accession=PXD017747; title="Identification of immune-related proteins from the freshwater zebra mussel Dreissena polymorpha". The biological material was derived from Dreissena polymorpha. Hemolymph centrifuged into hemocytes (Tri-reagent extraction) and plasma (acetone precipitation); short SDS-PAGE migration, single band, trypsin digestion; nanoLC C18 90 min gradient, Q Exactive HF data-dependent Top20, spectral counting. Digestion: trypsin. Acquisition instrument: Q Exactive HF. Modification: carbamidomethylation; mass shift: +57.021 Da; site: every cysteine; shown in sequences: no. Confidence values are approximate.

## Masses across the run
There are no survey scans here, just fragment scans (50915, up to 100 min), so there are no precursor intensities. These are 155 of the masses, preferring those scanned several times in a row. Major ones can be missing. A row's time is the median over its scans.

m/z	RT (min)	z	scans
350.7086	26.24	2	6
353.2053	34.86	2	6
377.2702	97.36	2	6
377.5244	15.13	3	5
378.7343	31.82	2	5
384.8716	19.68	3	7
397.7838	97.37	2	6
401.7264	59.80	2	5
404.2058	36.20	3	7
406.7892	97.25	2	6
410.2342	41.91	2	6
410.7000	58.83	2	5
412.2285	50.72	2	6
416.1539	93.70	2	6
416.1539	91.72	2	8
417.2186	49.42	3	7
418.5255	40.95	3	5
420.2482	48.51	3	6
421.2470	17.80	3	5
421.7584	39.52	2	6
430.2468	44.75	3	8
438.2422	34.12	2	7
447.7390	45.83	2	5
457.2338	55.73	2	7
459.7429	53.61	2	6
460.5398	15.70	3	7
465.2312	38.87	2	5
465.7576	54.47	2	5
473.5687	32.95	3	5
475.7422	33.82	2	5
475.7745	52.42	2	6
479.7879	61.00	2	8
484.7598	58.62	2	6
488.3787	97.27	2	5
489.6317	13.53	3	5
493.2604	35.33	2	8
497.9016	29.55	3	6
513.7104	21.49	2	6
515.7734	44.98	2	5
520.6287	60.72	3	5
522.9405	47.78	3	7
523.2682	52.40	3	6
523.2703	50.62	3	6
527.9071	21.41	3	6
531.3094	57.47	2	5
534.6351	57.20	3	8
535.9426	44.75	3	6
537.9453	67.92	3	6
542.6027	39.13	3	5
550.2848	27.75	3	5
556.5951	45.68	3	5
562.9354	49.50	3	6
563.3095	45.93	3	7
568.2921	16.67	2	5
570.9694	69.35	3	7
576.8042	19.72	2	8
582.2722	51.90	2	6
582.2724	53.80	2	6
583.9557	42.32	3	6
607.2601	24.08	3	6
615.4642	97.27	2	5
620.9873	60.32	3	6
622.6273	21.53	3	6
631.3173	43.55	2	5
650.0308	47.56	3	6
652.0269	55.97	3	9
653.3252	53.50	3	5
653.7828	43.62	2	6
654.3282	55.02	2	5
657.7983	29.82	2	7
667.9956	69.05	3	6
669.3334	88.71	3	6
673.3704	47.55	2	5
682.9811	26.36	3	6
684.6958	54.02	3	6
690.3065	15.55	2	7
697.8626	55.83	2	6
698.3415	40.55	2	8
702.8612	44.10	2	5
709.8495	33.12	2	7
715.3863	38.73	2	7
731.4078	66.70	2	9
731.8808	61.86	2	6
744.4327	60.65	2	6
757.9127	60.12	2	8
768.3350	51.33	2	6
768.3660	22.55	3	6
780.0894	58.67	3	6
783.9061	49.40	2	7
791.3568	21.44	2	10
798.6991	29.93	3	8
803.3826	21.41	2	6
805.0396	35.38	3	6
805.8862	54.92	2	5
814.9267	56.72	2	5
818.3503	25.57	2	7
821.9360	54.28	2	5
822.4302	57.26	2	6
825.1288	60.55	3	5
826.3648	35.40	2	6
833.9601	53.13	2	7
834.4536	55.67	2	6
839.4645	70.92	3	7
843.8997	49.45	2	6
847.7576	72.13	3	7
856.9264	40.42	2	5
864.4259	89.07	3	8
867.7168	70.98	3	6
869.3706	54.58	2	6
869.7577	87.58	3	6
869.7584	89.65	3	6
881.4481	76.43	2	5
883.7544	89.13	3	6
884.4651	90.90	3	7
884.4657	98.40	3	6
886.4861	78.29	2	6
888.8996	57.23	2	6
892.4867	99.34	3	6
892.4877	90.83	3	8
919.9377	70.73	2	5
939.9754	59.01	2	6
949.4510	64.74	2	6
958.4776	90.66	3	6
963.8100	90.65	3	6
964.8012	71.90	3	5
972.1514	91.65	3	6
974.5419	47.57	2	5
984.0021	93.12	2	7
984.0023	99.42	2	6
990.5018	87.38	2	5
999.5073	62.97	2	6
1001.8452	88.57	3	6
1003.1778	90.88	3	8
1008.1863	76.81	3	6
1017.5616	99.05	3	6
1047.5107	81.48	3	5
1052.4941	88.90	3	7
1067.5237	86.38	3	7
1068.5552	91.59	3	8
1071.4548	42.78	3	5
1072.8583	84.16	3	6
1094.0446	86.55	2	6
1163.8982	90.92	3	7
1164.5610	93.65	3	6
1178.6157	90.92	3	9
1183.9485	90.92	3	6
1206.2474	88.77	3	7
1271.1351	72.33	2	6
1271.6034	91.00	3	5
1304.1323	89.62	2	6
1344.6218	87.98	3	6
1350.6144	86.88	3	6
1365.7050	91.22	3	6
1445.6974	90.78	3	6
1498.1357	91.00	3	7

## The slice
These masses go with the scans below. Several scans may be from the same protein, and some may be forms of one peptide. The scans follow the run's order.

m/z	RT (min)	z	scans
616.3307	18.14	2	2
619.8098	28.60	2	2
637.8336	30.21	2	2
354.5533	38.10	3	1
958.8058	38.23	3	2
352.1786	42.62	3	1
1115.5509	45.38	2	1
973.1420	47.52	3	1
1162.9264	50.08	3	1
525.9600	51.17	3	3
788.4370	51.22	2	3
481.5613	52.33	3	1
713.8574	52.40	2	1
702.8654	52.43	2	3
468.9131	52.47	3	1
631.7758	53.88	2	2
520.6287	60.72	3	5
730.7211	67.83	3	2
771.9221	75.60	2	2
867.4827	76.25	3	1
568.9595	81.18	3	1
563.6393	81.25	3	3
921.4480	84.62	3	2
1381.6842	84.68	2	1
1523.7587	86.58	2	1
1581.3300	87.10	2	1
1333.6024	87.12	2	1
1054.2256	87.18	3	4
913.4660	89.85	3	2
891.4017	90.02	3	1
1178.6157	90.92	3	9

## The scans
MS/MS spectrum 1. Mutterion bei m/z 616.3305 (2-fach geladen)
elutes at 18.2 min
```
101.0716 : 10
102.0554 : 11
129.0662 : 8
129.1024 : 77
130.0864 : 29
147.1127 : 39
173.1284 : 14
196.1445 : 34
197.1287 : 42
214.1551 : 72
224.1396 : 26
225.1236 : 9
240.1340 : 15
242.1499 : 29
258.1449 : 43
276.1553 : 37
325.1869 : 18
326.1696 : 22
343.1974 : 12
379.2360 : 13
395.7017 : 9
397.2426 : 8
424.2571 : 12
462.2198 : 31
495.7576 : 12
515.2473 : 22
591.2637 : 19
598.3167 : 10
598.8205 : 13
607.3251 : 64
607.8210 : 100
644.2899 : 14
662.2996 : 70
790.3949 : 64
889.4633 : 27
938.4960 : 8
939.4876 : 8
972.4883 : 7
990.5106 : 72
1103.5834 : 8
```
Peak labels: 147.1127 -> y1 +K | 276.1553 -> y2 +E | 462.2198 -> y4 +GE | 591.2637 -> y5 +E | 662.2996 -> y6 +A | 790.3949 -> y7 +K | 395.7017 -> y7 2+ | 889.4633 -> y8 +V | 990.5106 -> y9 +T | 495.7576 -> y9 2+ | 242.1499 -> b2 +QL | 343.1974 -> b3 +T | 129.1024 -> y1-H2O | 130.0864 -> y1-NH3 | 258.1449 -> y2-H2O | 644.2899 -> y6-H2O | 224.1396 -> b2-H2O | 225.1236 -> b2-NH3 | 325.1869 -> b3-H2O | 326.1696 -> b3-NH3 | 424.2571 -> b4-H2O | 938.4960 -> b9-H2O | 101.0716 -> a1 | 214.1551 -> a2 | 607.3251 -> parent-H2O 2+ | 607.8210 -> parent-NH3 2+ | 102.0554 -> E immonium
Putative peptide: QLTVKAEGEEK (99%)
From: Uncharacterized protein (DPMN_108715, A0A9D4K9F4)

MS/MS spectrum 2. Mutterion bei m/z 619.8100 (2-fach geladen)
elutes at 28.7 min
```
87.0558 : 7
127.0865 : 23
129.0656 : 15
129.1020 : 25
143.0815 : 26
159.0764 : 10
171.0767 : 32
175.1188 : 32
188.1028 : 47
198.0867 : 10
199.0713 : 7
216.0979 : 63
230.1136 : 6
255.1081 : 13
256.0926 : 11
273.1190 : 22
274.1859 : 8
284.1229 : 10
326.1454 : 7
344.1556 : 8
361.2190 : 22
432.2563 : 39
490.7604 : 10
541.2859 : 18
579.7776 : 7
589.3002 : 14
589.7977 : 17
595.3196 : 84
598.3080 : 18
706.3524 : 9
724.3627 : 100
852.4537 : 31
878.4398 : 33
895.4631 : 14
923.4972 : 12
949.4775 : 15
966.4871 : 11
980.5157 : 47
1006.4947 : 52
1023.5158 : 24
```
Peak labels: 175.1188 -> y1 +R | 274.1859 -> y2 +V | 361.2190 -> y3 +S | 432.2563 -> y4 +A | 595.3196 -> y5 +Y | 724.3627 -> y6 +E | 895.4631 -> y7 +K(carb) | 1023.5158 -> y9 +GA | 216.0979 -> b2 +NT | 273.1190 -> b3 +G | 344.1556 -> b4 +A | 706.3524 -> y6-H2O | 878.4398 -> y7-NH3 | 949.4775 -> y8-NH3 | 1006.4947 -> y9-NH3 | 198.0867 -> b2-H2O | 199.0713 -> b2-NH3 | 255.1081 -> b3-H2O | 256.0926 -> b3-NH3 | 326.1454 -> b4-H2O | 87.0558 -> a1 | 188.1028 -> a2 | 129.0656 -> GA internal | 159.0764 -> TG internal | 230.1136 -> TGA internal
Putative peptide: NTGAK(carb)EYASVR (90%)
From: Uncharacterized protein (DPMN_108715, A0A9D4K9F4)

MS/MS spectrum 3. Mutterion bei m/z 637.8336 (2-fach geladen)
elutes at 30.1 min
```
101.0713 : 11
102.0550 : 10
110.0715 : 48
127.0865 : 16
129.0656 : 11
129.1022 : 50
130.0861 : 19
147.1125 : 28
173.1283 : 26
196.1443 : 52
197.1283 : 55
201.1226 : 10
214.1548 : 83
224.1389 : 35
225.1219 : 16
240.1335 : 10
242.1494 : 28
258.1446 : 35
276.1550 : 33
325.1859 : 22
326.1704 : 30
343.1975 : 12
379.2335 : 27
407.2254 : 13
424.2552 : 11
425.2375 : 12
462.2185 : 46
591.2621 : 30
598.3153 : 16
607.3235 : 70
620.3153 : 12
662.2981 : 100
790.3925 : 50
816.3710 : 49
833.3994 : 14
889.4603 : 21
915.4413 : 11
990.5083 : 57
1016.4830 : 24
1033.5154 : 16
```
Against scan 1, the neutral mass is about 43.01 Da heavier. Shared peaks include scan 1's b2, b3, y1, y2, y4, y5 and y6. Moved by the same mass: scan 1's y7 to 833.3994, y9 to 1033.5154.
Peak labels: 147.1125 -> y1 +K | 276.1550 -> y2 +E | 462.2185 -> y4 +GE | 591.2621 -> y5 +E | 662.2981 -> y6 +A | 833.3994 -> y7 +K(carb) | 1033.5154 -> y9 +TV | 242.1494 -> b2 +QL | 343.1975 -> b3 +T | 407.2254 -> b7 2+ | 129.1022 -> y1-H2O | 130.0861 -> y1-NH3 | 258.1446 -> y2-H2O | 816.3710 -> y7-NH3 | 915.4413 -> y8-NH3 | 1016.4830 -> y9-NH3 | 224.1389 -> b2-H2O | 225.1219 -> b2-NH3 | 325.1859 -> b3-H2O | 326.1704 -> b3-NH3 | 424.2552 -> b4-H2O | 425.2375 -> b4-NH3 | 101.0713 -> a1 | 214.1548 -> a2 | 173.1283 -> TV-CO internal | 201.1226 -> TV internal | 102.0550 -> E immonium
Putative peptide: QLTVK(carb)AEGEEK (90%)
From: Uncharacterized protein (DPMN_108715, A0A9D4K9F4)

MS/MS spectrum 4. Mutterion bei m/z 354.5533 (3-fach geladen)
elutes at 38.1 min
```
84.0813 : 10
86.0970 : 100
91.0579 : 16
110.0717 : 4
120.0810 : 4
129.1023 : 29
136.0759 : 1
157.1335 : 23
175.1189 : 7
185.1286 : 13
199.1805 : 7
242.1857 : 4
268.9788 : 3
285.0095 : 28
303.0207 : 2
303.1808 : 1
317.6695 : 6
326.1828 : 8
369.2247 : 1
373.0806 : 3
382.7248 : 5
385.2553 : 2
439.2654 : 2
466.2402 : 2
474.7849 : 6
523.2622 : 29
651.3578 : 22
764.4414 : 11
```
Peak labels: 175.1189 -> y1 +R | 303.1808 -> y2 +Q | 466.2402 -> y3 +Y | 523.2622 -> y4 +G | 651.3578 -> y5 +K | 326.1828 -> y5 2+ | 764.4414 -> y6 +L | 382.7248 -> y6 2+ | 439.2654 -> y7 2+ +L | 474.7849 -> y8 2+ +A | 185.1286 -> b2 +IA | 317.6695 -> y5-NH3 2+ | 157.1335 -> a2 | 242.1857 -> LK internal | 84.0813 -> K-NH3 immonium | 86.0970 -> L/I immonium | 136.0759 -> Y immonium
Putative peptide: IALLKGYQR (99%)
From: Uncharacterized protein (DPMN_108715, A0A9D4K9F4)

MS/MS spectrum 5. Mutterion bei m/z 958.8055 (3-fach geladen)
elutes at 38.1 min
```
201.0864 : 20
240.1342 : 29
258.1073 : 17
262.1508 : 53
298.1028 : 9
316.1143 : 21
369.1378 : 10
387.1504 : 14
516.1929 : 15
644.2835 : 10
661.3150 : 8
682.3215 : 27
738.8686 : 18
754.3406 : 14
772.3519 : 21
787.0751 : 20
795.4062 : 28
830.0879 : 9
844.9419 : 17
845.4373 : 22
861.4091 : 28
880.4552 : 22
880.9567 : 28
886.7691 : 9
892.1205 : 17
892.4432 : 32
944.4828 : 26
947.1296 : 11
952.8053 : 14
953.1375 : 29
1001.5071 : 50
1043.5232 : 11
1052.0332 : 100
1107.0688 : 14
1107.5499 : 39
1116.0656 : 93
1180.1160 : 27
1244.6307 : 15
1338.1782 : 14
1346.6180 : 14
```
Peak labels: 262.1508 -> y2 +SR | 861.4091 -> y8 | 682.3215 -> y12 2+ | 738.8686 -> y13 2+ +I | 795.4062 -> y14 2+ +L | 844.9419 -> y15 2+ +V | 880.4552 -> y16 2+ +A | 944.4828 -> y17 2+ +Q | 1001.5071 -> y18 2+ +N | 1052.0332 -> y19 2+ +T | 1116.0656 -> y20 2+ +Q | 1180.1160 -> y21 2+ +K | 1244.6307 -> y22 2+ +E | 201.0864 -> b2 +AE | 258.1073 -> b3 +G | 387.1504 -> b4 +E | 516.1929 -> b5 +E | 644.2835 -> b6 +K | 772.3519 -> b7 +Q | 1346.6180 -> y12-NH3 | 1043.5232 -> y19-NH3 2+ | 1107.0688 -> y20-H2O 2+ | 1107.5499 -> y20-NH3 2+ | 369.1378 -> b4-H2O | 754.3406 -> b7-H2O | 952.8053 -> parent-H2O 3+ | 953.1375 -> parent-NH3 3+ | 298.1028 -> EGE-H2O internal | 316.1143 -> EGE internal | 845.4373 -> y15 2+ iso1 | 880.9567 -> y16 2+ iso1
Putative peptide: AEGEEKQTNQAVLISMQRPGSQTESR (99%)
From: Uncharacterized protein (DPMN_108715, A0A9D4K9F4)

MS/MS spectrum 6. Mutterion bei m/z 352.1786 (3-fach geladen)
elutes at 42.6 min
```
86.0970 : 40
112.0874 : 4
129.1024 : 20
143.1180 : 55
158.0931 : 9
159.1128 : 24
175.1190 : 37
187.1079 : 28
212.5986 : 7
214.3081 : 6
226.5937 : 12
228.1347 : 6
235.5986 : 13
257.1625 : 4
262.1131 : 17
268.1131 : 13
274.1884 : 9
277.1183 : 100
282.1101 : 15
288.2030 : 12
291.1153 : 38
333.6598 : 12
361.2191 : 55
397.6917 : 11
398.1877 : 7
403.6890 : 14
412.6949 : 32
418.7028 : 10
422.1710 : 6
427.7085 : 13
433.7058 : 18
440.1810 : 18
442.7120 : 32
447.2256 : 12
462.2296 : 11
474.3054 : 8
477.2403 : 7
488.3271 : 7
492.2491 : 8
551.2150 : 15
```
Peak labels: 175.1190 -> y1 +R | 274.1884 -> y2 +V | 361.2191 -> y3 +S | 474.3054 -> y4 +I | 442.7120 -> y8 2+ | 492.2491 -> y9 2+ +V | 228.1347 -> b3 +AVG | 158.0931 -> y1-NH3 | 257.1625 -> y2-NH3 | 433.7058 -> y8-H2O 2+ | 143.1180 -> a2 | 86.0970 -> L/I immonium | 112.0874 -> R-NH3 immonium
Putative peptide: AVGVSEISVR with a calcium ion in place of two protons (+37.947 Da); the site is not settled (90%)
From: Uncharacterized protein (DPMN_108715, A0A9D4K9F4)

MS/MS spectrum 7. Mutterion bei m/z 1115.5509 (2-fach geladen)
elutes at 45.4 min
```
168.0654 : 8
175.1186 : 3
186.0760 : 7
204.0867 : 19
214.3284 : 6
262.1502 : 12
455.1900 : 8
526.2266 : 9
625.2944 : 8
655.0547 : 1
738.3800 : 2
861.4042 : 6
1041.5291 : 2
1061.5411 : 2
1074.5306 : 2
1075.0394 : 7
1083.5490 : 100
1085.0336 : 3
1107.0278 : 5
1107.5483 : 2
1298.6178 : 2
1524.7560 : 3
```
Peak labels: 175.1186 -> y1 +R | 262.1502 -> y2 +S | 861.4042 -> y8 | 455.1900 -> b4 | 526.2266 -> b5 +A | 625.2944 -> b6 +V | 738.3800 -> b7 +L | 1083.5490 -> parent-CH4SO 2+ | 1107.0278 -> parent-NH3 2+
Putative peptide: QTN(-nh3)QAVLISM(ox)QRPGSQTESR (20%); Q(-nh3)TNQAVLISM(ox)QRPGSQTESR (5%); QTNQ(-nh3)AVLISM(ox)QRPGSQTESR (5%)
From: Uncharacterized protein (DPMN_108715, A0A9D4K9F4), if the peptide is right

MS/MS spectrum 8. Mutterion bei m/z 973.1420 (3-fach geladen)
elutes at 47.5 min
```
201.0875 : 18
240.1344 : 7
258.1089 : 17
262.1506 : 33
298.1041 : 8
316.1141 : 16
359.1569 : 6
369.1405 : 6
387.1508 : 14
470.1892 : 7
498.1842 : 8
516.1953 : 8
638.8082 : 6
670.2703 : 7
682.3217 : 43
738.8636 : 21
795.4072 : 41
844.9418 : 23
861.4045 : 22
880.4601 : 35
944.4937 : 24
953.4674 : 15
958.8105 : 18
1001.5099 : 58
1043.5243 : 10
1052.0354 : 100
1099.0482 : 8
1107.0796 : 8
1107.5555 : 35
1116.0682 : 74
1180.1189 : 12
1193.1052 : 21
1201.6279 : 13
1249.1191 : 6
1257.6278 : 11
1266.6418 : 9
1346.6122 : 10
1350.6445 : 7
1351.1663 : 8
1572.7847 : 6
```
Compared with scan 5, this peptide measures about 43.01 Da heavier. The peaks in common include that scan's y13 2+, y14 2+, y15 2+, y16 2+, y17 2+, y18 2+, y19 2+ and y20 2+. Shifted by that mass, divided by the ion's charge: that scan's y21 2+ to 1201.6279.
Peak labels: 262.1506 -> y2 +SR | 861.4045 -> y8 | 638.8082 -> y11 2+ +MQR | 682.3217 -> y12 2+ +S | 738.8636 -> y13 2+ +I | 795.4072 -> y14 2+ +L | 844.9418 -> y15 2+ +V | 880.4601 -> y16 2+ +A | 944.4937 -> y17 2+ +Q | 1001.5099 -> y18 2+ +N | 1052.0354 -> y19 2+ +T | 1116.0682 -> y20 2+ +Q | 1201.6279 -> y21 2+ +K(carb) | 201.0875 -> b2 +AE | 258.1089 -> b3 +G | 387.1508 -> b4 +E | 516.1953 -> b5 +E | 1346.6122 -> y12-NH3 | 1572.7847 -> y14-NH3 | 1043.5243 -> y19-NH3 2+ | 1107.5555 -> y20-NH3 2+ | 1193.1052 -> y21-NH3 2+ | 1257.6278 -> y22-NH3 2+ | 1350.6445 -> y24-NH3 2+ | 369.1405 -> b4-H2O | 498.1842 -> b5-H2O | 670.2703 -> b6-NH3 | 359.1569 -> a4 | 298.1041 -> EGE-H2O internal | 316.1141 -> EGE internal
Putative peptide: AEGEEK(carb)QTNQAVLISMQRPGSQTESR (90%)
From: Uncharacterized protein (DPMN_108715, A0A9D4K9F4)

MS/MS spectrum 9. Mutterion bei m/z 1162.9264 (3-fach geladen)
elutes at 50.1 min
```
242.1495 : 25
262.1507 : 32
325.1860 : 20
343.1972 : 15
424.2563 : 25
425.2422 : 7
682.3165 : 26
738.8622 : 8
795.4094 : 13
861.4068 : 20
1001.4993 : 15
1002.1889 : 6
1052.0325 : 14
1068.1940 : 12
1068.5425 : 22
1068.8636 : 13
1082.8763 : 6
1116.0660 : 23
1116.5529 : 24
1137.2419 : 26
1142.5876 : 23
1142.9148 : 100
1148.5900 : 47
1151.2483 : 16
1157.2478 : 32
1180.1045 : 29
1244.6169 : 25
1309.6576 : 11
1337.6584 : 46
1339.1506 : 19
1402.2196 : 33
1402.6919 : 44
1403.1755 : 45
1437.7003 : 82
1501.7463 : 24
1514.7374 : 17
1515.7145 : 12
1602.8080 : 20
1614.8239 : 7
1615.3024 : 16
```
Peak labels: 262.1507 -> y2 +SR | 861.4068 -> y8 | 682.3165 -> y12 2+ | 738.8622 -> y13 2+ +I | 795.4094 -> y14 2+ +L | 1001.4993 -> y18 2+ | 1052.0325 -> y19 2+ +T | 1116.0660 -> y20 2+ +Q | 1180.1045 -> y21 2+ +K | 1244.6169 -> y22 2+ +E | 1337.6584 -> y24 2+ +GE | 1437.7003 -> y26 2+ +AE | 242.1495 -> b2 +QL | 343.1972 -> b3 +T | 1514.7374 -> y27-NH3 2+ | 325.1860 -> b3-H2O | 424.2563 -> b4-H2O | 425.2422 -> b4-NH3 | 1157.2478 -> parent-NH3 3+
Putative peptide: QLTVK(carb)AEGEEKQTNQAVLISMQRPGSQTESR (40%)
From: Uncharacterized protein (DPMN_108715, A0A9D4K9F4), if the peptide is right

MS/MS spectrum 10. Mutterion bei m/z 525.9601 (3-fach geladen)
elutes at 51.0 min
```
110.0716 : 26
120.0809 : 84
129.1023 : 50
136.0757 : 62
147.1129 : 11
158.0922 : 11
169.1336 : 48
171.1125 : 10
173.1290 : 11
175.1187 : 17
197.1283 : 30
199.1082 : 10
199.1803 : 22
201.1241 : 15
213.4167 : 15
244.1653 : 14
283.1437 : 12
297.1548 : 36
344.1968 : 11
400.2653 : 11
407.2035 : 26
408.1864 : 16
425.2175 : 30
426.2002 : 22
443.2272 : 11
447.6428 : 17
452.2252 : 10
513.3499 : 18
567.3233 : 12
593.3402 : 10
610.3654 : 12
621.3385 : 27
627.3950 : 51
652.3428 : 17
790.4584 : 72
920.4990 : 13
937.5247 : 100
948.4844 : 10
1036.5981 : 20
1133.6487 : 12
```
Peak labels: no assignments
Putative peptide: unassigned

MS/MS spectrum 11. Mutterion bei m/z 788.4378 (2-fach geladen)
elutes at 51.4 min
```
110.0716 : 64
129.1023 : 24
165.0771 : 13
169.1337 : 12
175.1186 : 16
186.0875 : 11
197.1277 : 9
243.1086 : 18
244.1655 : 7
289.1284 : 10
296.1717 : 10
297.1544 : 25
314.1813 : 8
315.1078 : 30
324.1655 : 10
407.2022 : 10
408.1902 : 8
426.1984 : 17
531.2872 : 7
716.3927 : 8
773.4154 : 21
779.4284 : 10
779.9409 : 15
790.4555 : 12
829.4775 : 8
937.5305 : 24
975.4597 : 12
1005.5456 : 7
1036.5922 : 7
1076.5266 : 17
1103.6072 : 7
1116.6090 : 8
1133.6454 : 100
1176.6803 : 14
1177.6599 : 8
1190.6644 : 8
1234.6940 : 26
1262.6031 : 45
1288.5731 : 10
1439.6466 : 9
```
Peak labels: no assignments
Putative peptide: unidentified

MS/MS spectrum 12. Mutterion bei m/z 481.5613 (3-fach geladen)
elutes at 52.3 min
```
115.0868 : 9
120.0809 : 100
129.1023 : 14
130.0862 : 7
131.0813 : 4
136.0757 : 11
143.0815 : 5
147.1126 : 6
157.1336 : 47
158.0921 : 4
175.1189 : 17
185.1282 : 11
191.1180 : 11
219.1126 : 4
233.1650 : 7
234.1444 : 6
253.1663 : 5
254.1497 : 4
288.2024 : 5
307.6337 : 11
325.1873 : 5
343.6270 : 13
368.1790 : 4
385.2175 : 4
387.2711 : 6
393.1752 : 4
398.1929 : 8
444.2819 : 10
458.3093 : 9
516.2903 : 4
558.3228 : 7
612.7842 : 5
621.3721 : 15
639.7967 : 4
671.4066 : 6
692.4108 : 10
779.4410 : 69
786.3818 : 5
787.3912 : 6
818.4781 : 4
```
Peak labels: 175.1189 -> y1 +R | 288.2024 -> y2 +I | 516.2903 -> y4 +NN | 612.7842 -> y10 2+ | 219.1126 -> b2 +FA | 158.0921 -> y1-NH3 | 385.2175 -> y3-NH3 | 639.7967 -> y11-NH3 2+ | 191.1180 -> a2 | 120.0809 -> F immonium
Putative peptide: FASNIDLQNNIR and a calcium ion in place of two protons (+37.947 Da), position not fixed by the fragments (40%)
From: Uncharacterized protein (DPMN_108715, A0A9D4K9F4), if the peptide is right

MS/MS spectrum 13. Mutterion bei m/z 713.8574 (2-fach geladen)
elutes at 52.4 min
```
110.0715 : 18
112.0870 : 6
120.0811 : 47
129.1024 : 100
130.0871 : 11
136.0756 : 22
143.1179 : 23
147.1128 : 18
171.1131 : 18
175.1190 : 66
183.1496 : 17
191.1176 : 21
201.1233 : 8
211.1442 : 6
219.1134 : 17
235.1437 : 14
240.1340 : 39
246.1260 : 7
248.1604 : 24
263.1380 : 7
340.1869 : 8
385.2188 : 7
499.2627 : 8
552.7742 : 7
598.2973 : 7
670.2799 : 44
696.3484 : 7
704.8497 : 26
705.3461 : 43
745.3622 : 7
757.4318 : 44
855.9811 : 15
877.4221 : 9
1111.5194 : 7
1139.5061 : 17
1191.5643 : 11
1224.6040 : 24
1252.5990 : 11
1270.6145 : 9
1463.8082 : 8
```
Peak labels: 175.1190 -> y1 +R | 757.4318 -> y6 | 219.1134 -> b2 +FA | 670.2799 -> b6 | 1139.5061 -> b10 | 1252.5990 -> b11 +I | 385.2188 -> y3-NH3 | 499.2627 -> y4-NH3 | 877.4221 -> y7-NH3 | 552.7742 -> y9-NH3 2+ | 1191.5643 -> y10-NH3 | 191.1176 -> a2 | 1111.5194 -> a10 | 1224.6040 -> a11 | 704.8497 -> parent-H2O 2+ | 705.3461 -> parent-NH3 2+ | 112.0870 -> R-NH3 immonium | 120.0811 -> F immonium
Putative peptide: FASNIDLQNNIR + a sodium ion in place of a proton (+21.982 Da) (site open) (30%)
From: Uncharacterized protein (DPMN_108715, A0A9D4K9F4), if the peptide is right

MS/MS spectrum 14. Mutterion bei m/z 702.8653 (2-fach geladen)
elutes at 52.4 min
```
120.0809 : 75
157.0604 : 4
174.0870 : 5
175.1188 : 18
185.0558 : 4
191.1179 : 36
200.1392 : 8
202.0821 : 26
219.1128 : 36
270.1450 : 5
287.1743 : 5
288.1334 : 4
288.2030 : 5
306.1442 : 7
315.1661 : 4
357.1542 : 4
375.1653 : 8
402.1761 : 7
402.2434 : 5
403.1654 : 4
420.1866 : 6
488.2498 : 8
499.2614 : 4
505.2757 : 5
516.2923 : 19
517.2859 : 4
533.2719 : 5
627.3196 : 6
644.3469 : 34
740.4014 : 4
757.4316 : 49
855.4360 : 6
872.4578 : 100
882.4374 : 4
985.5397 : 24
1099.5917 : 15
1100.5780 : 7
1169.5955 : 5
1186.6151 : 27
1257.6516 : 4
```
Peak labels: 175.1188 -> y1 +R | 288.2030 -> y2 +I | 402.2434 -> y3 +N | 516.2923 -> y4 +N | 644.3469 -> y5 +Q | 757.4316 -> y6 +L | 872.4578 -> y7 +D | 985.5397 -> y8 +I | 1099.5917 -> y9 +N | 1186.6151 -> y10 +S | 1257.6516 -> y11 +A | 219.1128 -> b2 +FA | 306.1442 -> b3 +S | 420.1866 -> b4 +N | 533.2719 -> b5 +I | 499.2614 -> y4-NH3 | 627.3196 -> y5-NH3 | 740.4014 -> y6-NH3 | 855.4360 -> y7-NH3 | 1169.5955 -> y10-NH3 | 288.1334 -> b3-H2O | 402.1761 -> b4-H2O | 403.1654 -> b4-NH3 | 191.1179 -> a2 | 505.2757 -> a5 | 174.0870 -> SN-CO internal | 202.0821 -> SN internal | 315.1661 -> SNI internal | 357.1542 -> QNN internal | 120.0809 -> F immonium
Putative peptide: FASNIDLQNNIR (99%)
From: Uncharacterized protein (DPMN_108715, A0A9D4K9F4)

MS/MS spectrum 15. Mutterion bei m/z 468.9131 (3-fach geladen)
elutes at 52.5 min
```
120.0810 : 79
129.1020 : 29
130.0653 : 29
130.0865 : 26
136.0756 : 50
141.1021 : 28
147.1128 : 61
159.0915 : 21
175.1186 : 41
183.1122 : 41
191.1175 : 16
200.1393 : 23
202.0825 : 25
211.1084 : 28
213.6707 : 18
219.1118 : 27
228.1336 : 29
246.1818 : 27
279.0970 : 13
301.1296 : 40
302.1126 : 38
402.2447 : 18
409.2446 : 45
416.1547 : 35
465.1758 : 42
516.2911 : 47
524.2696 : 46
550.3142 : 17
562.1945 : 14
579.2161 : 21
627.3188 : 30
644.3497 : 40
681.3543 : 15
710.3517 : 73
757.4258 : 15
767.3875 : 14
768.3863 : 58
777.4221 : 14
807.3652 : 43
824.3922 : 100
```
Same neutral mass as scan 14, at another charge and at about the same time. Recurring here: that scan's b2, y1, y3, y4, y5 and y6.
Peak labels: 175.1186 -> y1 +R | 402.2447 -> y3 +NI | 516.2911 -> y4 +N | 644.3497 -> y5 +Q | 757.4258 -> y6 +L | 219.1118 -> b2 +FA | 627.3188 -> y5-NH3 | 191.1175 -> a2 | 120.0810 -> F immonium
Putative peptide: FASNIDLQNNIR (99%)
From: Uncharacterized protein (DPMN_108715, A0A9D4K9F4)

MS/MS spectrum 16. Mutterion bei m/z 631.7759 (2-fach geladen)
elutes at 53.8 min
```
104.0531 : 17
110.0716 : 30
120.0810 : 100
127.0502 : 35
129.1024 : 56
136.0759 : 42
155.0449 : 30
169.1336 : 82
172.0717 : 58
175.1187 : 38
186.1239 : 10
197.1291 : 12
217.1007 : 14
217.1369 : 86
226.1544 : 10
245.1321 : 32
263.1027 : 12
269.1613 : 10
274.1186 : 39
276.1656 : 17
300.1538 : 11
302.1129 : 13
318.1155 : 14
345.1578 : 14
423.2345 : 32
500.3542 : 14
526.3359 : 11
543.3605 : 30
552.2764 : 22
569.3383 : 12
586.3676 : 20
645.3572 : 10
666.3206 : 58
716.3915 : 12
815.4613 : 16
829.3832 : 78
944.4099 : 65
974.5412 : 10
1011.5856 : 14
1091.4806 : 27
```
Peak labels: 175.1187 -> y1 +R | 276.1656 -> y2 +T | 423.2345 -> y3 +F | 552.2764 -> y4 +E | 666.3206 -> y5 +N | 829.3832 -> y6 +Y | 944.4099 -> y7 +D | 1091.4806 -> y8 +F | 172.0717 -> b2 +GN | 155.0449 -> b2-NH3 | 302.1129 -> b3-NH3 | 263.1027 -> FD internal | 120.0810 -> F immonium | 136.0759 -> Y immonium
Putative peptide: GNFDYNEFTR (99%)
From: EF-hand domain-containing protein (DPMN_084397, A0A9D3YE82)

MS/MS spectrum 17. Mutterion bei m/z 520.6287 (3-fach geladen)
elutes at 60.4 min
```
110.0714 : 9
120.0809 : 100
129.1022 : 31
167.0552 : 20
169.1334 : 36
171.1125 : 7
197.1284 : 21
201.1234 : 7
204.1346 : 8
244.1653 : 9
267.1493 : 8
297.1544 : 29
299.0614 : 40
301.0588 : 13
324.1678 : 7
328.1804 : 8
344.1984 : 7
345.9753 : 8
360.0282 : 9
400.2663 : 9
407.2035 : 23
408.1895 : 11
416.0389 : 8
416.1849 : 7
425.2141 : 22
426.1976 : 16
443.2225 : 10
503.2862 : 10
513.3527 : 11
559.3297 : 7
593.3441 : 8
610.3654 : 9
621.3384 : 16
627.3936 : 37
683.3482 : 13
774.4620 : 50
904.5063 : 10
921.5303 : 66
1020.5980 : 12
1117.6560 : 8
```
Peak labels: 244.1653 -> y2 +PK | 400.2663 -> y3 +R | 513.3527 -> y4 +I | 627.3936 -> y5 +N | 774.4620 -> y6 +F | 921.5303 -> y7 +F | 1020.5980 -> y8 +V | 1117.6560 -> y9 +P | 559.3297 -> y9 2+ | 443.2225 -> b5 | 129.1022 -> y1-H2O | 610.3654 -> y5-NH3 | 904.5063 -> y7-NH3 | 324.1678 -> b4-H2O | 425.2141 -> b5-H2O | 426.1976 -> b5-NH3 | 621.3384 -> b7-H2O | 169.1334 -> PV-CO internal | 197.1284 -> PV internal | 201.1234 -> VT internal | 344.1984 -> PVF internal | 120.0809 -> F immonium
Putative peptide: QGGVTPVFFNIRPK (99%)
From: Uncharacterized protein (DPMN_108715, A0A9D4K9F4)

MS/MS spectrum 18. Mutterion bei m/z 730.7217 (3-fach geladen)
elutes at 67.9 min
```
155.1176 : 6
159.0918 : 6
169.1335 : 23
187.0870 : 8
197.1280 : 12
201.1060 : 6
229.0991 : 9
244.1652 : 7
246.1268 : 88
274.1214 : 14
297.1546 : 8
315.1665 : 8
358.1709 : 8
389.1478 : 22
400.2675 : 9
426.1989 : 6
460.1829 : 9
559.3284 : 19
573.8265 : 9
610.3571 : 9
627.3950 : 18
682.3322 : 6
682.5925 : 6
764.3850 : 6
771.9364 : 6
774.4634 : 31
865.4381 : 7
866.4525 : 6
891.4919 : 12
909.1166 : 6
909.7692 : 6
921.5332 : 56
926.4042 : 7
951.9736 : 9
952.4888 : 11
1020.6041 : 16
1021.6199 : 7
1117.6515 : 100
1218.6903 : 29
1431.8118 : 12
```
Against scan 17, the neutral mass is about 630.28 Da heavier. Shared peaks include scan 17's y2, y3, y5, y6, y7, y8, y9 and y9 2+.
Peak labels: 244.1652 -> y2 +PK | 400.2675 -> y3 +R | 627.3950 -> y5 +NI | 774.4634 -> y6 +F | 921.5332 -> y7 +F | 1020.6041 -> y8 +V | 1117.6515 -> y9 +P | 559.3284 -> y9 2+ | 1218.6903 -> y10 +T | 1431.8118 -> y13 +GGV | 274.1214 -> b2 +CI | 389.1478 -> b3 +D | 460.1829 -> b4 +A | 771.9364 -> y14-NH3 2+ | 246.1268 -> a2 | 169.1335 -> PV-CO internal | 197.1280 -> PV internal | 315.1665 -> GGVT internal | 358.1709 -> DAK(carb) internal
Putative peptide: CIDAK(carb)QGGVTPVFFNIRPK (90%)
From: Uncharacterized protein (DPMN_108715, A0A9D4K9F4)

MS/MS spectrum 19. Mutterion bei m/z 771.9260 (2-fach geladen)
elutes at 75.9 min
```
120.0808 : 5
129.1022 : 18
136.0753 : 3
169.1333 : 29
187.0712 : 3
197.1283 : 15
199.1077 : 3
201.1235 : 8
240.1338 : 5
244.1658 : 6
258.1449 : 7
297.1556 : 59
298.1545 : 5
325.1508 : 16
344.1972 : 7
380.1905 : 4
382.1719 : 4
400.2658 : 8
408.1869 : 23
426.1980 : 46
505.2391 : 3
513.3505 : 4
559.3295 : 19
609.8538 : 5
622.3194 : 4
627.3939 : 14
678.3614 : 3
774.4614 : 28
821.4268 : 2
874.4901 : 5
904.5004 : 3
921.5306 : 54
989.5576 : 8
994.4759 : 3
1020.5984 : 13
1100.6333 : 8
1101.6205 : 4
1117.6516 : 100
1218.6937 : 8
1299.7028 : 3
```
Compared with scan 17, this peptide measures about 17.03 Da lighter. Shared peaks include that scan's y3, y4, y5, y6, y7, y8, y9 and y9 2+. Shifted by that mass: scan 17's b5 to 426.1980.
Peak labels: 244.1658 -> y2 +PK | 400.2658 -> y3 +R | 513.3505 -> y4 +I | 627.3939 -> y5 +N | 774.4614 -> y6 +F | 921.5306 -> y7 +F | 1020.5984 -> y8 +V | 1117.6516 -> y9 +P | 559.3295 -> y9 2+ | 1218.6937 -> y10 +T | 609.8538 -> y10 2+ | 325.1508 -> b4 | 426.1980 -> b5 +T | 622.3194 -> b7 +PV | 129.1022 -> y1-H2O | 904.5004 -> y7-NH3 | 1100.6333 -> y9-NH3 | 408.1869 -> b5-H2O | 505.2391 -> b6-H2O | 297.1556 -> a4 | 169.1333 -> PV-CO internal | 197.1283 -> PV internal | 199.1077 -> TP internal | 201.1235 -> VT internal | 240.1338 -> GVT-H2O internal | 258.1449 -> GVT internal | 344.1972 -> PVF internal | 120.0808 -> F immonium
Putative peptide: (pyro)-QGGVTPVFFNIRPK (99%)
From: Uncharacterized protein (DPMN_108715, A0A9D4K9F4)

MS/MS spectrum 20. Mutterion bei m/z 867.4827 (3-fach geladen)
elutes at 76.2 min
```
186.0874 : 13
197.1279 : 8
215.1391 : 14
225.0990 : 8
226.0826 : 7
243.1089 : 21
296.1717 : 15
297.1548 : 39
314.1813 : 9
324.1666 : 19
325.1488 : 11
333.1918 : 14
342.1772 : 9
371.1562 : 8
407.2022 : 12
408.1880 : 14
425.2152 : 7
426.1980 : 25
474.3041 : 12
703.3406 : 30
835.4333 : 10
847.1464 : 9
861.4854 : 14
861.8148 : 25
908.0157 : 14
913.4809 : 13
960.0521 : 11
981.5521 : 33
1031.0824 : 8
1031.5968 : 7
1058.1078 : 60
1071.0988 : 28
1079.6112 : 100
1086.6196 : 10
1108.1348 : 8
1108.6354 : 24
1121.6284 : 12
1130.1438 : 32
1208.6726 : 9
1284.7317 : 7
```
Peak labels: 474.3041 -> y4 | 1284.7317 -> y12 | 908.0157 -> y16 2+ | 981.5521 -> y17 2+ +F | 1031.0824 -> y18 2+ +V | 1079.6112 -> y19 2+ +P | 1130.1438 -> y20 2+ +T | 186.0874 -> b2 +QG | 243.1089 -> b3 +G | 342.1772 -> b4 +V | 1071.0988 -> y19-NH3 2+ | 1121.6284 -> y20-NH3 2+ | 225.0990 -> b3-H2O | 226.0826 -> b3-NH3 | 324.1666 -> b4-H2O | 325.1488 -> b4-NH3 | 425.2152 -> b5-H2O | 426.1980 -> b5-NH3 | 314.1813 -> a4 | 861.4854 -> parent-H2O 3+ | 861.8148 -> parent-NH3 3+ | 197.1279 -> PV internal
Putative peptide: QGGVTPVFFNIRPK(carb)AVGVSEISVR (35%)
From: Uncharacterized protein (DPMN_108715, A0A9D4K9F4), if the peptide is right

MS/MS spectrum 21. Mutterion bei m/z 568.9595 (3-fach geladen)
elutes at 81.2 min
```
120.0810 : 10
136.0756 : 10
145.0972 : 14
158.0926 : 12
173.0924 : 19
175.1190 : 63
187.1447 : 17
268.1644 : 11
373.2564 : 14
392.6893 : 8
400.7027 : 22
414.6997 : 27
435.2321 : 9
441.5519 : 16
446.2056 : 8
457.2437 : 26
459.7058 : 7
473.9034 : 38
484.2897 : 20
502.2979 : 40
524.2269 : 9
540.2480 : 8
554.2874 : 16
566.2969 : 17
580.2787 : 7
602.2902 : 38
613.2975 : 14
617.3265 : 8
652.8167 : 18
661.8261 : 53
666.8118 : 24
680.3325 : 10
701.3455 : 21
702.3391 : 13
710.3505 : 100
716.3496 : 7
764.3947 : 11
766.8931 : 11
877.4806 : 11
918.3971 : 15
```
Peak labels: no assignments
Putative peptide: unassigned

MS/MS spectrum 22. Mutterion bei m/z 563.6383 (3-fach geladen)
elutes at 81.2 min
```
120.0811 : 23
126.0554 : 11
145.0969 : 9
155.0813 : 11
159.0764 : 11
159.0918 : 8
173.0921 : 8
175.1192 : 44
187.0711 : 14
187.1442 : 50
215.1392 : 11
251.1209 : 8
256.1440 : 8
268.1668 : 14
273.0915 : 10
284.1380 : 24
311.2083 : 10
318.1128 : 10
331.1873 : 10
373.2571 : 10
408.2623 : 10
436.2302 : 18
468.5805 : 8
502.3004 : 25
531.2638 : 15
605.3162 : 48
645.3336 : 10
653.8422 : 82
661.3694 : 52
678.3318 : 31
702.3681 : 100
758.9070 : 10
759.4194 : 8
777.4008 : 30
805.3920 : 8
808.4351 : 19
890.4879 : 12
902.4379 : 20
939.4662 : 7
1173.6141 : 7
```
Peak labels: 175.1192 -> y1 +R | 373.2571 -> y3 +VV | 502.3004 -> y4 +E | 605.3162 -> y10 2+ | 653.8422 -> y11 2+ +P | 702.3681 -> y12 2+ +P | 468.5805 -> y12 3+ | 758.9070 -> y13 2+ +I | 173.0921 -> b2 +AT | 645.3336 -> y11-NH3 2+ | 155.0813 -> b2-H2O | 268.1668 -> b3-H2O | 145.0969 -> a2 | 187.1442 -> TI-CO internal | 215.1392 -> TI internal | 120.0811 -> F immonium
Putative peptide: ATIPPPVNIFDEVVR with a sodium ion in place of a proton (+21.982 Da); the site is not settled (90%)
From: Uncharacterized protein (DPMN_108715, A0A9D4K9F4)

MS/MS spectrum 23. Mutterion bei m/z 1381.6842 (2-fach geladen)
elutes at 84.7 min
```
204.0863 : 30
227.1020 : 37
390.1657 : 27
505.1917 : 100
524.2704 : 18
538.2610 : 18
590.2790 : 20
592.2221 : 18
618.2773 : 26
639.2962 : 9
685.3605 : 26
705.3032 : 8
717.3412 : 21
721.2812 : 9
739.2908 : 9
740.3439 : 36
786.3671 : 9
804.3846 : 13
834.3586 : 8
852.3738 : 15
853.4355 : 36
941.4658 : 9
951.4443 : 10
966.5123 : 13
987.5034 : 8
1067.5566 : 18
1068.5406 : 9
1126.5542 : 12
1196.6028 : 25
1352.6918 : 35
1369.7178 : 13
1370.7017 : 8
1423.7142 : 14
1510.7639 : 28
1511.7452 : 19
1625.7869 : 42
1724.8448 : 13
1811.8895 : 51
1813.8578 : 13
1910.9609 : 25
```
Peak labels: 524.2704 -> y4 | 639.2962 -> y5 +D | 740.3439 -> y6 +T | 853.4355 -> y7 +I | 966.5123 -> y8 +I | 1067.5566 -> y9 +T | 1196.6028 -> y10 +E | 1352.6918 -> y12 +GV | 1510.7639 -> y14 +SA | 1625.7869 -> y15 +D | 1724.8448 -> y16 +V | 1811.8895 -> y17 +S | 1910.9609 -> y18 +V | 739.2908 -> b6 | 852.3738 -> b7 +I | 951.4443 -> b8 +V | 804.3846 -> y15-H2O 2+ | 721.2812 -> b6-H2O | 834.3586 -> b7-H2O | 227.1020 -> PE internal | 390.1657 -> PEY internal | 505.1917 -> PEYD internal | 618.2773 -> PEYDI internal | 717.3412 -> PEYDIV internal
Putative peptide: FSPEYDIVSVDSAGVETIITDDYVK (90%)
From: Uncharacterized protein (DPMN_108715, A0A9D4K9F4)

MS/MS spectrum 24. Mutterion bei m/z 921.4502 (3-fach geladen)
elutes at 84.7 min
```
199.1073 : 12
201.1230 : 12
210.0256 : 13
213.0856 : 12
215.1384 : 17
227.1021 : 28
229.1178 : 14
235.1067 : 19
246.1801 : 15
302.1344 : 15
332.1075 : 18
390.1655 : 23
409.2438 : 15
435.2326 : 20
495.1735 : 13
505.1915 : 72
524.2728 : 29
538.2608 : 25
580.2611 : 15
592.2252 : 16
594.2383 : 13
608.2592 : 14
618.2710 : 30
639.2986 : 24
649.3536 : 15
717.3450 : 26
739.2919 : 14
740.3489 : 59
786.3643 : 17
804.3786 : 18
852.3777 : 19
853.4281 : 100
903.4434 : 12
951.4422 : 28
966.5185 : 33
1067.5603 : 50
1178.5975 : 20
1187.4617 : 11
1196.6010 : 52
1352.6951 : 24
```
Same neutral mass as scan 23, at another charge and at about the same time. Recurring here: that scan's y4, y5, y6, y7, y8, y9, y10 and y12.
Peak labels: 246.1801 -> y2 +VK | 409.2438 -> y3 +Y | 524.2728 -> y4 +D | 639.2986 -> y5 +D | 740.3489 -> y6 +T | 853.4281 -> y7 +I | 966.5185 -> y8 +I | 1067.5603 -> y9 +T | 1196.6010 -> y10 +E | 1352.6951 -> y12 +GV | 235.1067 -> b2 +FS | 739.2919 -> b6 | 852.3777 -> b7 +I | 951.4422 -> b8 +V | 1178.5975 -> y10-H2O | 199.1073 -> PE-CO internal | 201.1230 -> DI-CO internal | 215.1384 -> TI internal | 227.1021 -> PE internal | 229.1178 -> DI internal | 302.1344 -> SVD internal | 332.1075 -> TDD internal | 390.1655 -> PEY internal | 495.1735 -> TDDY internal | 505.1915 -> PEYD internal | 717.3450 -> PEYDIV internal
Putative peptide: FSPEYDIVSVDSAGVETIITDDYVK (99%)
From: Uncharacterized protein (DPMN_108715, A0A9D4K9F4)

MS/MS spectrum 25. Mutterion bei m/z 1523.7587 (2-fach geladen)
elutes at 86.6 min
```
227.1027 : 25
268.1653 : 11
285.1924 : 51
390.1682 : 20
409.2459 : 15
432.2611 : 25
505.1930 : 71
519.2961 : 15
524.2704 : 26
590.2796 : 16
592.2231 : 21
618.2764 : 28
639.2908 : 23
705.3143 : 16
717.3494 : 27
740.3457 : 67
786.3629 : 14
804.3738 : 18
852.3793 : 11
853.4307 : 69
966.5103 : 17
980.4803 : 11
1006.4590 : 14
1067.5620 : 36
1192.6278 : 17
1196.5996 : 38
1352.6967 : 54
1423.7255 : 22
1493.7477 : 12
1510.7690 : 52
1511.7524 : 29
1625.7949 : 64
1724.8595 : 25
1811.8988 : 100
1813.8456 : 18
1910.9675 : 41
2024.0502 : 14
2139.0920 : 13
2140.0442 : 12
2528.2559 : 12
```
Against scan 23, this peptide measures about 284.15 Da heavier. Shared peaks include that scan's y9, y10, y12, y14, y15, y16, y17 and y18.
Peak labels: 409.2459 -> y3 +YVK | 524.2704 -> y4 +D | 639.2908 -> y5 +D | 740.3457 -> y6 +T | 853.4307 -> y7 +I | 966.5103 -> y8 +I | 1067.5620 -> y9 +T | 1196.5996 -> y10 +E | 1352.6967 -> y12 +GV | 1423.7255 -> y13 +A | 1510.7690 -> y14 +S | 1625.7949 -> y15 +D | 1724.8595 -> y16 +V | 1811.8988 -> y17 +S | 1910.9675 -> y18 +V | 2024.0502 -> y19 +I | 2139.0920 -> y20 +D | 2528.2559 -> y23 +PEY | 285.1924 -> b2 +LK(carb) | 432.2611 -> b3 +F | 519.2961 -> b4 +S | 1493.7477 -> y14-NH3 | 268.1653 -> b2-NH3 | 1006.4590 -> b8-NH3 | 227.1027 -> PE internal | 390.1682 -> PEY internal | 505.1930 -> PEYD internal | 618.2764 -> PEYDI internal | 717.3494 -> PEYDIV internal
Putative peptide: LK(carb)FSPEYDIVSVDSAGVETIITDDYVK (90%)
From: Uncharacterized protein (DPMN_108715, A0A9D4K9F4)

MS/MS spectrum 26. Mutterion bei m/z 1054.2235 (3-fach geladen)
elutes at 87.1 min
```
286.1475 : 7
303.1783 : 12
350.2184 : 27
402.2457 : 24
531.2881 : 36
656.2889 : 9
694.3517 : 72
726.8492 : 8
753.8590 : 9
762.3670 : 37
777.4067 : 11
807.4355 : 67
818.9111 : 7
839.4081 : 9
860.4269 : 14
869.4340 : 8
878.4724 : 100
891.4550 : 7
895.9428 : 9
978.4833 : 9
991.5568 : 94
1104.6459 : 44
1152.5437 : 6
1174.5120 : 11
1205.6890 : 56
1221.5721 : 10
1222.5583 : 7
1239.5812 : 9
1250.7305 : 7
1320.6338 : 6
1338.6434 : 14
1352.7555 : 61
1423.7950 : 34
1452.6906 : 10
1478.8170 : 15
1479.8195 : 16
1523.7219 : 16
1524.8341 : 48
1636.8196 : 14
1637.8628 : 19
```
Peak labels: 303.1783 -> y2 +QR | 402.2457 -> y3 +V | 531.2881 -> y4 +E | 694.3517 -> y5 +Y | 807.4355 -> y6 +L | 878.4724 -> y7 +A | 991.5568 -> y8 +I | 1104.6459 -> y9 +L | 1205.6890 -> y10 +T | 1352.7555 -> y11 +F | 1423.7950 -> y12 +A | 1524.8341 -> y13 +T | 350.2184 -> b3 +VIH | 777.4067 -> b7 | 891.4550 -> b9 +GG | 978.4833 -> b10 +S | 1152.5437 -> b12 +SS | 1239.5812 -> b13 +S | 1338.6434 -> b14 +V | 1452.6906 -> b15 +N | 726.8492 -> b15 2+ | 1523.7219 -> b16 +A | 762.3670 -> b16 2+ | 1636.8196 -> b17 +L | 818.9111 -> b17 2+ | 869.4340 -> b18 2+ +T | 286.1475 -> y2-NH3 | 1221.5721 -> b13-H2O | 1222.5583 -> b13-NH3 | 1320.6338 -> b14-H2O | 753.8590 -> b16-NH3 2+ | 860.4269 -> b18-H2O 2+ | 895.9428 -> b19-H2O 2+
Putative peptide: VIHPAMQGGSSSSVNALTAFTLIALYEVQR (99%)
From: Uncharacterized protein (DPMN_108715, A0A9D4K9F4)

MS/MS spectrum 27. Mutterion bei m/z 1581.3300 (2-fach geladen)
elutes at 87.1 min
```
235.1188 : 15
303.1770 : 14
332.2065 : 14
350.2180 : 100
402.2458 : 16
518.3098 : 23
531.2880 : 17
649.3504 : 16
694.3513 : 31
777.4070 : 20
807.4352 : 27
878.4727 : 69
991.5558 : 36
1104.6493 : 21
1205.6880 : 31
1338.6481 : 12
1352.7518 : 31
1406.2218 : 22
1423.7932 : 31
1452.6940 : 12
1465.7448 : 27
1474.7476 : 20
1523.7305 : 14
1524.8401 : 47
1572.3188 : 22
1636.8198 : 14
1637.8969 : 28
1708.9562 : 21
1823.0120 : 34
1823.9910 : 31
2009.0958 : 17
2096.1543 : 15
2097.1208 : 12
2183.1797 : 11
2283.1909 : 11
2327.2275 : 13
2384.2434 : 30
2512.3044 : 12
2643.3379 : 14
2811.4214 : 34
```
Peak labels: 303.1770 -> y2 +QR | 402.2458 -> y3 +V | 531.2880 -> y4 +E | 694.3513 -> y5 +Y | 807.4352 -> y6 +L | 878.4727 -> y7 +A | 991.5558 -> y8 +I | 1104.6493 -> y9 +L | 1205.6880 -> y10 +T | 1352.7518 -> y11 +F | 1423.7932 -> y12 +A | 1524.8401 -> y13 +T | 1708.9562 -> y15 +AL | 1823.0120 -> y16 +N | 2009.0958 -> y18 +SV | 2096.1543 -> y19 +S | 2183.1797 -> y20 +S | 2327.2275 -> y22 +GS | 2384.2434 -> y23 +G | 2512.3044 -> y24 +Q | 2643.3379 -> y25 +M | 2811.4214 -> y27 +PA | 1406.2218 -> y27 2+ | 1474.7476 -> y28 2+ +H | 350.2180 -> b3 +VIH | 518.3098 -> b5 +PA | 649.3504 -> b6 +M | 777.4070 -> b7 +Q | 1338.6481 -> b14 | 1452.6940 -> b15 +N | 1523.7305 -> b16 +A | 1636.8198 -> b17 +L | 2283.1909 -> b23 | 1465.7448 -> y28-H2O 2+ | 332.2065 -> b3-H2O | 1572.3188 -> parent-NH3 2+ | 235.1188 -> HP internal
Putative peptide: VIHPAMQGGSSSSVNALTAFTLIALYEVQR with an M+1 precursor (99%)
From: Uncharacterized protein (DPMN_108715, A0A9D4K9F4)

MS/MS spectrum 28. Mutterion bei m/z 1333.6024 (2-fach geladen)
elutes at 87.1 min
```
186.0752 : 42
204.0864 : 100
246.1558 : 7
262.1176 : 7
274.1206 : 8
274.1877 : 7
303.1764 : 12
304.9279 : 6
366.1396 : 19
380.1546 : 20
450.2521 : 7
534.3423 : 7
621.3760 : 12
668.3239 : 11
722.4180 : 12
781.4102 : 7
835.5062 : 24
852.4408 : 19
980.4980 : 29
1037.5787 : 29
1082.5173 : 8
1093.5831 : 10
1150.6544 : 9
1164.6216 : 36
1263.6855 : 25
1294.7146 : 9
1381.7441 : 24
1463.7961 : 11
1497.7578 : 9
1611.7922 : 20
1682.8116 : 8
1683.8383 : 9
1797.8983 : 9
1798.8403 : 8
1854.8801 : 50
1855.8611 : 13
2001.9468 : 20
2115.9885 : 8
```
Peak labels: 274.1877 -> y2 +VR | 534.3423 -> y4 +FI | 621.3760 -> y5 +S | 722.4180 -> y6 +T | 835.5062 -> y7 +L | 1037.5787 -> y8 +W(ox) | 1150.6544 -> y9 +L | 1294.7146 -> y11 +GS | 1381.7441 -> y12 +S | 1611.7922 -> y14 +DD | 1682.8116 -> y15 +A | 1797.8983 -> y16 +D | 1854.8801 -> y17 +G | 2001.9468 -> y18 +F | 2115.9885 -> y19 +N
Putative peptide: GDGSFSNFGDADDSGSLW(ox)LTSFIVR (90%)
From: Uncharacterized protein (DPMN_108715, A0A9D4K9F4)

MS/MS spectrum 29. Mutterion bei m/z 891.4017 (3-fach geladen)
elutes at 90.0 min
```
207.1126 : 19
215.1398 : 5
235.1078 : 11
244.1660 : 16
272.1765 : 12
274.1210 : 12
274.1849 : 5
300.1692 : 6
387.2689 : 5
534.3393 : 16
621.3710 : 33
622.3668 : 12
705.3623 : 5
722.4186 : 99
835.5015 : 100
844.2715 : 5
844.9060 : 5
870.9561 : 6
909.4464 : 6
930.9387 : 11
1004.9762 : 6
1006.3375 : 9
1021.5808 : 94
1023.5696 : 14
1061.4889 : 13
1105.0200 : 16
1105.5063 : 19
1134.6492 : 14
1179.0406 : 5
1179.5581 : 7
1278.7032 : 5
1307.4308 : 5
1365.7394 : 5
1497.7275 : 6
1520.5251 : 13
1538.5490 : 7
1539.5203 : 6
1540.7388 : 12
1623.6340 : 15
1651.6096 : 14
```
Compared with scan 28, the neutral mass is about 5.99 Da heavier. Shared peaks include that scan's y2, y4, y5, y6 and y7.
Peak labels: 274.1849 -> y2 +VR | 387.2689 -> y3 +I | 534.3393 -> y4 +F | 621.3710 -> y5 +S | 722.4186 -> y6 +T | 835.5015 -> y7 +L | 1021.5808 -> y8 +W | 1134.6492 -> y9 +L | 1278.7032 -> y11 +GS | 1365.7394 -> y12 +S | 844.9060 -> y15 2+ +AD(na)D | 930.9387 -> y17 2+ +GD | 1061.4889 -> y19 2+ +NF | 1105.0200 -> y20 2+ +S | 1307.4308 -> b13 | 1538.5490 -> b16 +SGS | 1651.6096 -> b17 +L | 1520.5251 -> b16-H2O | 207.1126 -> SF-CO internal | 215.1398 -> LT internal | 235.1078 -> SF internal | 272.1765 -> LW-CO internal | 300.1692 -> LW internal
Putative peptide: GDGSFSNFGDADDSGSLWLTSFIVR with a sodium ion in place of a proton (+21.982 Da) (unlocalised) (90%)
From: Uncharacterized protein (DPMN_108715, A0A9D4K9F4)

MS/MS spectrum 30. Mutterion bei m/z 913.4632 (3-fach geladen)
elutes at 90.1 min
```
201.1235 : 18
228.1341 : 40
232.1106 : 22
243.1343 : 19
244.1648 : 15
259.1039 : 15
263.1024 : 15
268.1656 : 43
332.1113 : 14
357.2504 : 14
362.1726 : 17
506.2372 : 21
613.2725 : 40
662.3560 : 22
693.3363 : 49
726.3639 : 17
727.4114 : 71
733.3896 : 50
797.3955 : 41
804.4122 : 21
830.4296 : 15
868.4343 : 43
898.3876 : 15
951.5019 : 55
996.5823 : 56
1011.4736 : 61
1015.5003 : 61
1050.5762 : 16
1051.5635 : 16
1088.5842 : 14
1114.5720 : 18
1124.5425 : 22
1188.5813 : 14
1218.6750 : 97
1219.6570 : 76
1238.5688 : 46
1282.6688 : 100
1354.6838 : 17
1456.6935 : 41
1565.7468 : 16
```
Peak labels: 613.2725 -> y4 | 726.3639 -> y5 +L | 797.3955 -> y6 +A | 868.4343 -> y7 +A | 1015.5003 -> y8 +F | 1114.5720 -> y9 +V | 1282.6688 -> y11 +PA | 1011.4736 -> b10 | 1124.5425 -> b11 +L | 1456.6935 -> b14 +NFA | 951.5019 -> y8-CH4SO | 1050.5762 -> y9-CH4SO | 268.1656 -> PAV internal
Putative peptide: IPDGTGEQNVLNFAPAVFAALYM(ox)QR (90%)
From: Uncharacterized protein (DPMN_108715, A0A9D4K9F4)

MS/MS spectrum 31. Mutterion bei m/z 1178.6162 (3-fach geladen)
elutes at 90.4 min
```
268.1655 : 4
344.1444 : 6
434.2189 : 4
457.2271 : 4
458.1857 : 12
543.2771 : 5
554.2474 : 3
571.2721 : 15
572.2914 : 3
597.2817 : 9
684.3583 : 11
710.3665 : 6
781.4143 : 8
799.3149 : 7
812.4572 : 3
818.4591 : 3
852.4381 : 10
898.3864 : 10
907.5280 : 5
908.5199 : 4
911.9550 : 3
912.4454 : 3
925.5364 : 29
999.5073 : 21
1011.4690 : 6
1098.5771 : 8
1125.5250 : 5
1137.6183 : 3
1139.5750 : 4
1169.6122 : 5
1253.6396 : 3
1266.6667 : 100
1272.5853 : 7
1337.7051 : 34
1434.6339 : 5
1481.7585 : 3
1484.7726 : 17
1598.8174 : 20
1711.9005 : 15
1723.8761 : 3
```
Peak labels: 434.2189 -> y3 +MQR | 597.2817 -> y4 +Y | 710.3665 -> y5 +L | 852.4381 -> y7 +AA | 999.5073 -> y8 +F | 1098.5771 -> y9 +V | 1169.6122 -> y10 +A | 1266.6667 -> y11 +P | 1337.7051 -> y12 +A | 1484.7726 -> y13 +F | 1598.8174 -> y14 +N | 1711.9005 -> y15 +L | 458.1857 -> b4 | 571.2721 -> b5 +L | 684.3583 -> b6 +I | 812.4572 -> b7 +K | 925.5364 -> b8 +I | 1137.6183 -> b10 +PD | 1481.7585 -> b14 | 911.9550 -> b17 2+ +QNV | 554.2474 -> b5-NH3 | 907.5280 -> b8-H2O | 543.2771 -> a5 | 268.1655 -> PAV internal | 344.1444 -> IDD internal | 457.2271 -> IDDL internal
Putative peptide: NIDDLIKIPDGTGEQNVLNFAPAVFAALYMQR (90%)
From: Uncharacterized protein (DPMN_108715, A0A9D4K9F4)

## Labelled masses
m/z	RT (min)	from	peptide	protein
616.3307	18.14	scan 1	QLTVKAEGEEK	Uncharacterized protein (A0A9D4K9F4)
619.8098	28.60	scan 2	NTGAK(carb)EYASVR	Uncharacterized protein (A0A9D4K9F4)
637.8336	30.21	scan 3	QLTVK(carb)AEGEEK	Uncharacterized protein (A0A9D4K9F4)
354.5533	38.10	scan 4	IALLKGYQR	Uncharacterized protein (A0A9D4K9F4)
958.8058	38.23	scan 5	AEGEEKQTNQAVLISMQRPGSQTESR	Uncharacterized protein (A0A9D4K9F4)
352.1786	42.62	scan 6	AVGVSEISVR + a calcium ion in place of two protons (+37.947 Da) (site open)	Uncharacterized protein (A0A9D4K9F4)
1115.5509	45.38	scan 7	QTN(-nh3)QAVLISM(ox)QRPGSQTESR (only a guess)	Uncharacterized protein (A0A9D4K9F4), if the peptide is right
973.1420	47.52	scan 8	AEGEEK(carb)QTNQAVLISMQRPGSQTESR	Uncharacterized protein (A0A9D4K9F4)
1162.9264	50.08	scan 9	QLTVK(carb)AEGEEKQTNQAVLISMQRPGSQTESR (only a guess)	Uncharacterized protein (A0A9D4K9F4), if the peptide is right
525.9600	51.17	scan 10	no label	-
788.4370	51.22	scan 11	no label	-
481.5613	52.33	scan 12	FASNIDLQNNIR, carrying a calcium ion in place of two protons (+37.947 Da) at an undetermined site (only a guess)	Uncharacterized protein (A0A9D4K9F4), if the peptide is right
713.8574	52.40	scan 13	FASNIDLQNNIR with a sodium ion in place of a proton (+21.982 Da); the site is not settled (only a guess)	Uncharacterized protein (A0A9D4K9F4), if the peptide is right
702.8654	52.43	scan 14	FASNIDLQNNIR	Uncharacterized protein (A0A9D4K9F4)
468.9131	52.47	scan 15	FASNIDLQNNIR	Uncharacterized protein (A0A9D4K9F4)
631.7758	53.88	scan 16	GNFDYNEFTR	EF-hand domain-containing protein (A0A9D3YE82)
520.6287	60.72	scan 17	QGGVTPVFFNIRPK	Uncharacterized protein (A0A9D4K9F4)
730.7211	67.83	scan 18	CIDAK(carb)QGGVTPVFFNIRPK	Uncharacterized protein (A0A9D4K9F4)
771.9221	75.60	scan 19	(pyro)-QGGVTPVFFNIRPK	Uncharacterized protein (A0A9D4K9F4)
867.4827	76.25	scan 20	QGGVTPVFFNIRPK(carb)AVGVSEISVR (only a guess)	Uncharacterized protein (A0A9D4K9F4), if the peptide is right
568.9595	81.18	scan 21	no label	-
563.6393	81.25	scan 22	ATIPPPVNIFDEVVR, carrying a sodium ion in place of a proton (+21.982 Da) at an undetermined site	Uncharacterized protein (A0A9D4K9F4)
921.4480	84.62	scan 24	FSPEYDIVSVDSAGVETIITDDYVK	Uncharacterized protein (A0A9D4K9F4)
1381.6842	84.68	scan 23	FSPEYDIVSVDSAGVETIITDDYVK	Uncharacterized protein (A0A9D4K9F4)
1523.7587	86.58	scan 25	LK(carb)FSPEYDIVSVDSAGVETIITDDYVK	Uncharacterized protein (A0A9D4K9F4)
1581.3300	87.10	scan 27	VIHPAMQGGSSSSVNALTAFTLIALYEVQR with an M+1 precursor	Uncharacterized protein (A0A9D4K9F4)
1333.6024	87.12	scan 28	GDGSFSNFGDADDSGSLW(ox)LTSFIVR	Uncharacterized protein (A0A9D4K9F4)
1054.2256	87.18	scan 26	VIHPAMQGGSSSSVNALTAFTLIALYEVQR	Uncharacterized protein (A0A9D4K9F4)
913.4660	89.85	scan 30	IPDGTGEQNVLNFAPAVFAALYM(ox)QR	Uncharacterized protein (A0A9D4K9F4)
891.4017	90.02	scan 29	GDGSFSNFGDADDSGSLWLTSFIVR, carrying a sodium ion in place of a proton (+21.982 Da) at an undetermined site	Uncharacterized protein (A0A9D4K9F4)
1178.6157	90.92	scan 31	NIDDLIKIPDGTGEQNVLNFAPAVFAALYMQR	Uncharacterized protein (A0A9D4K9F4)

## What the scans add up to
- Scans 1, 2, 3, 4, 5, 6, 8, 14, 15, 17, 18, 19, 22, 23, 24, 25, 26, 27, 28, 29, 30 and 31: 15 peptides of Uncharacterized protein (DPMN_108715, A0A9D4K9F4). These scans cover residues 838-950, 981-1012, 1016-1036, 1043-1067 and 1092-1121 of its 1146 residues. Scans 7, 9, 12, 13 and 20 may belong here too.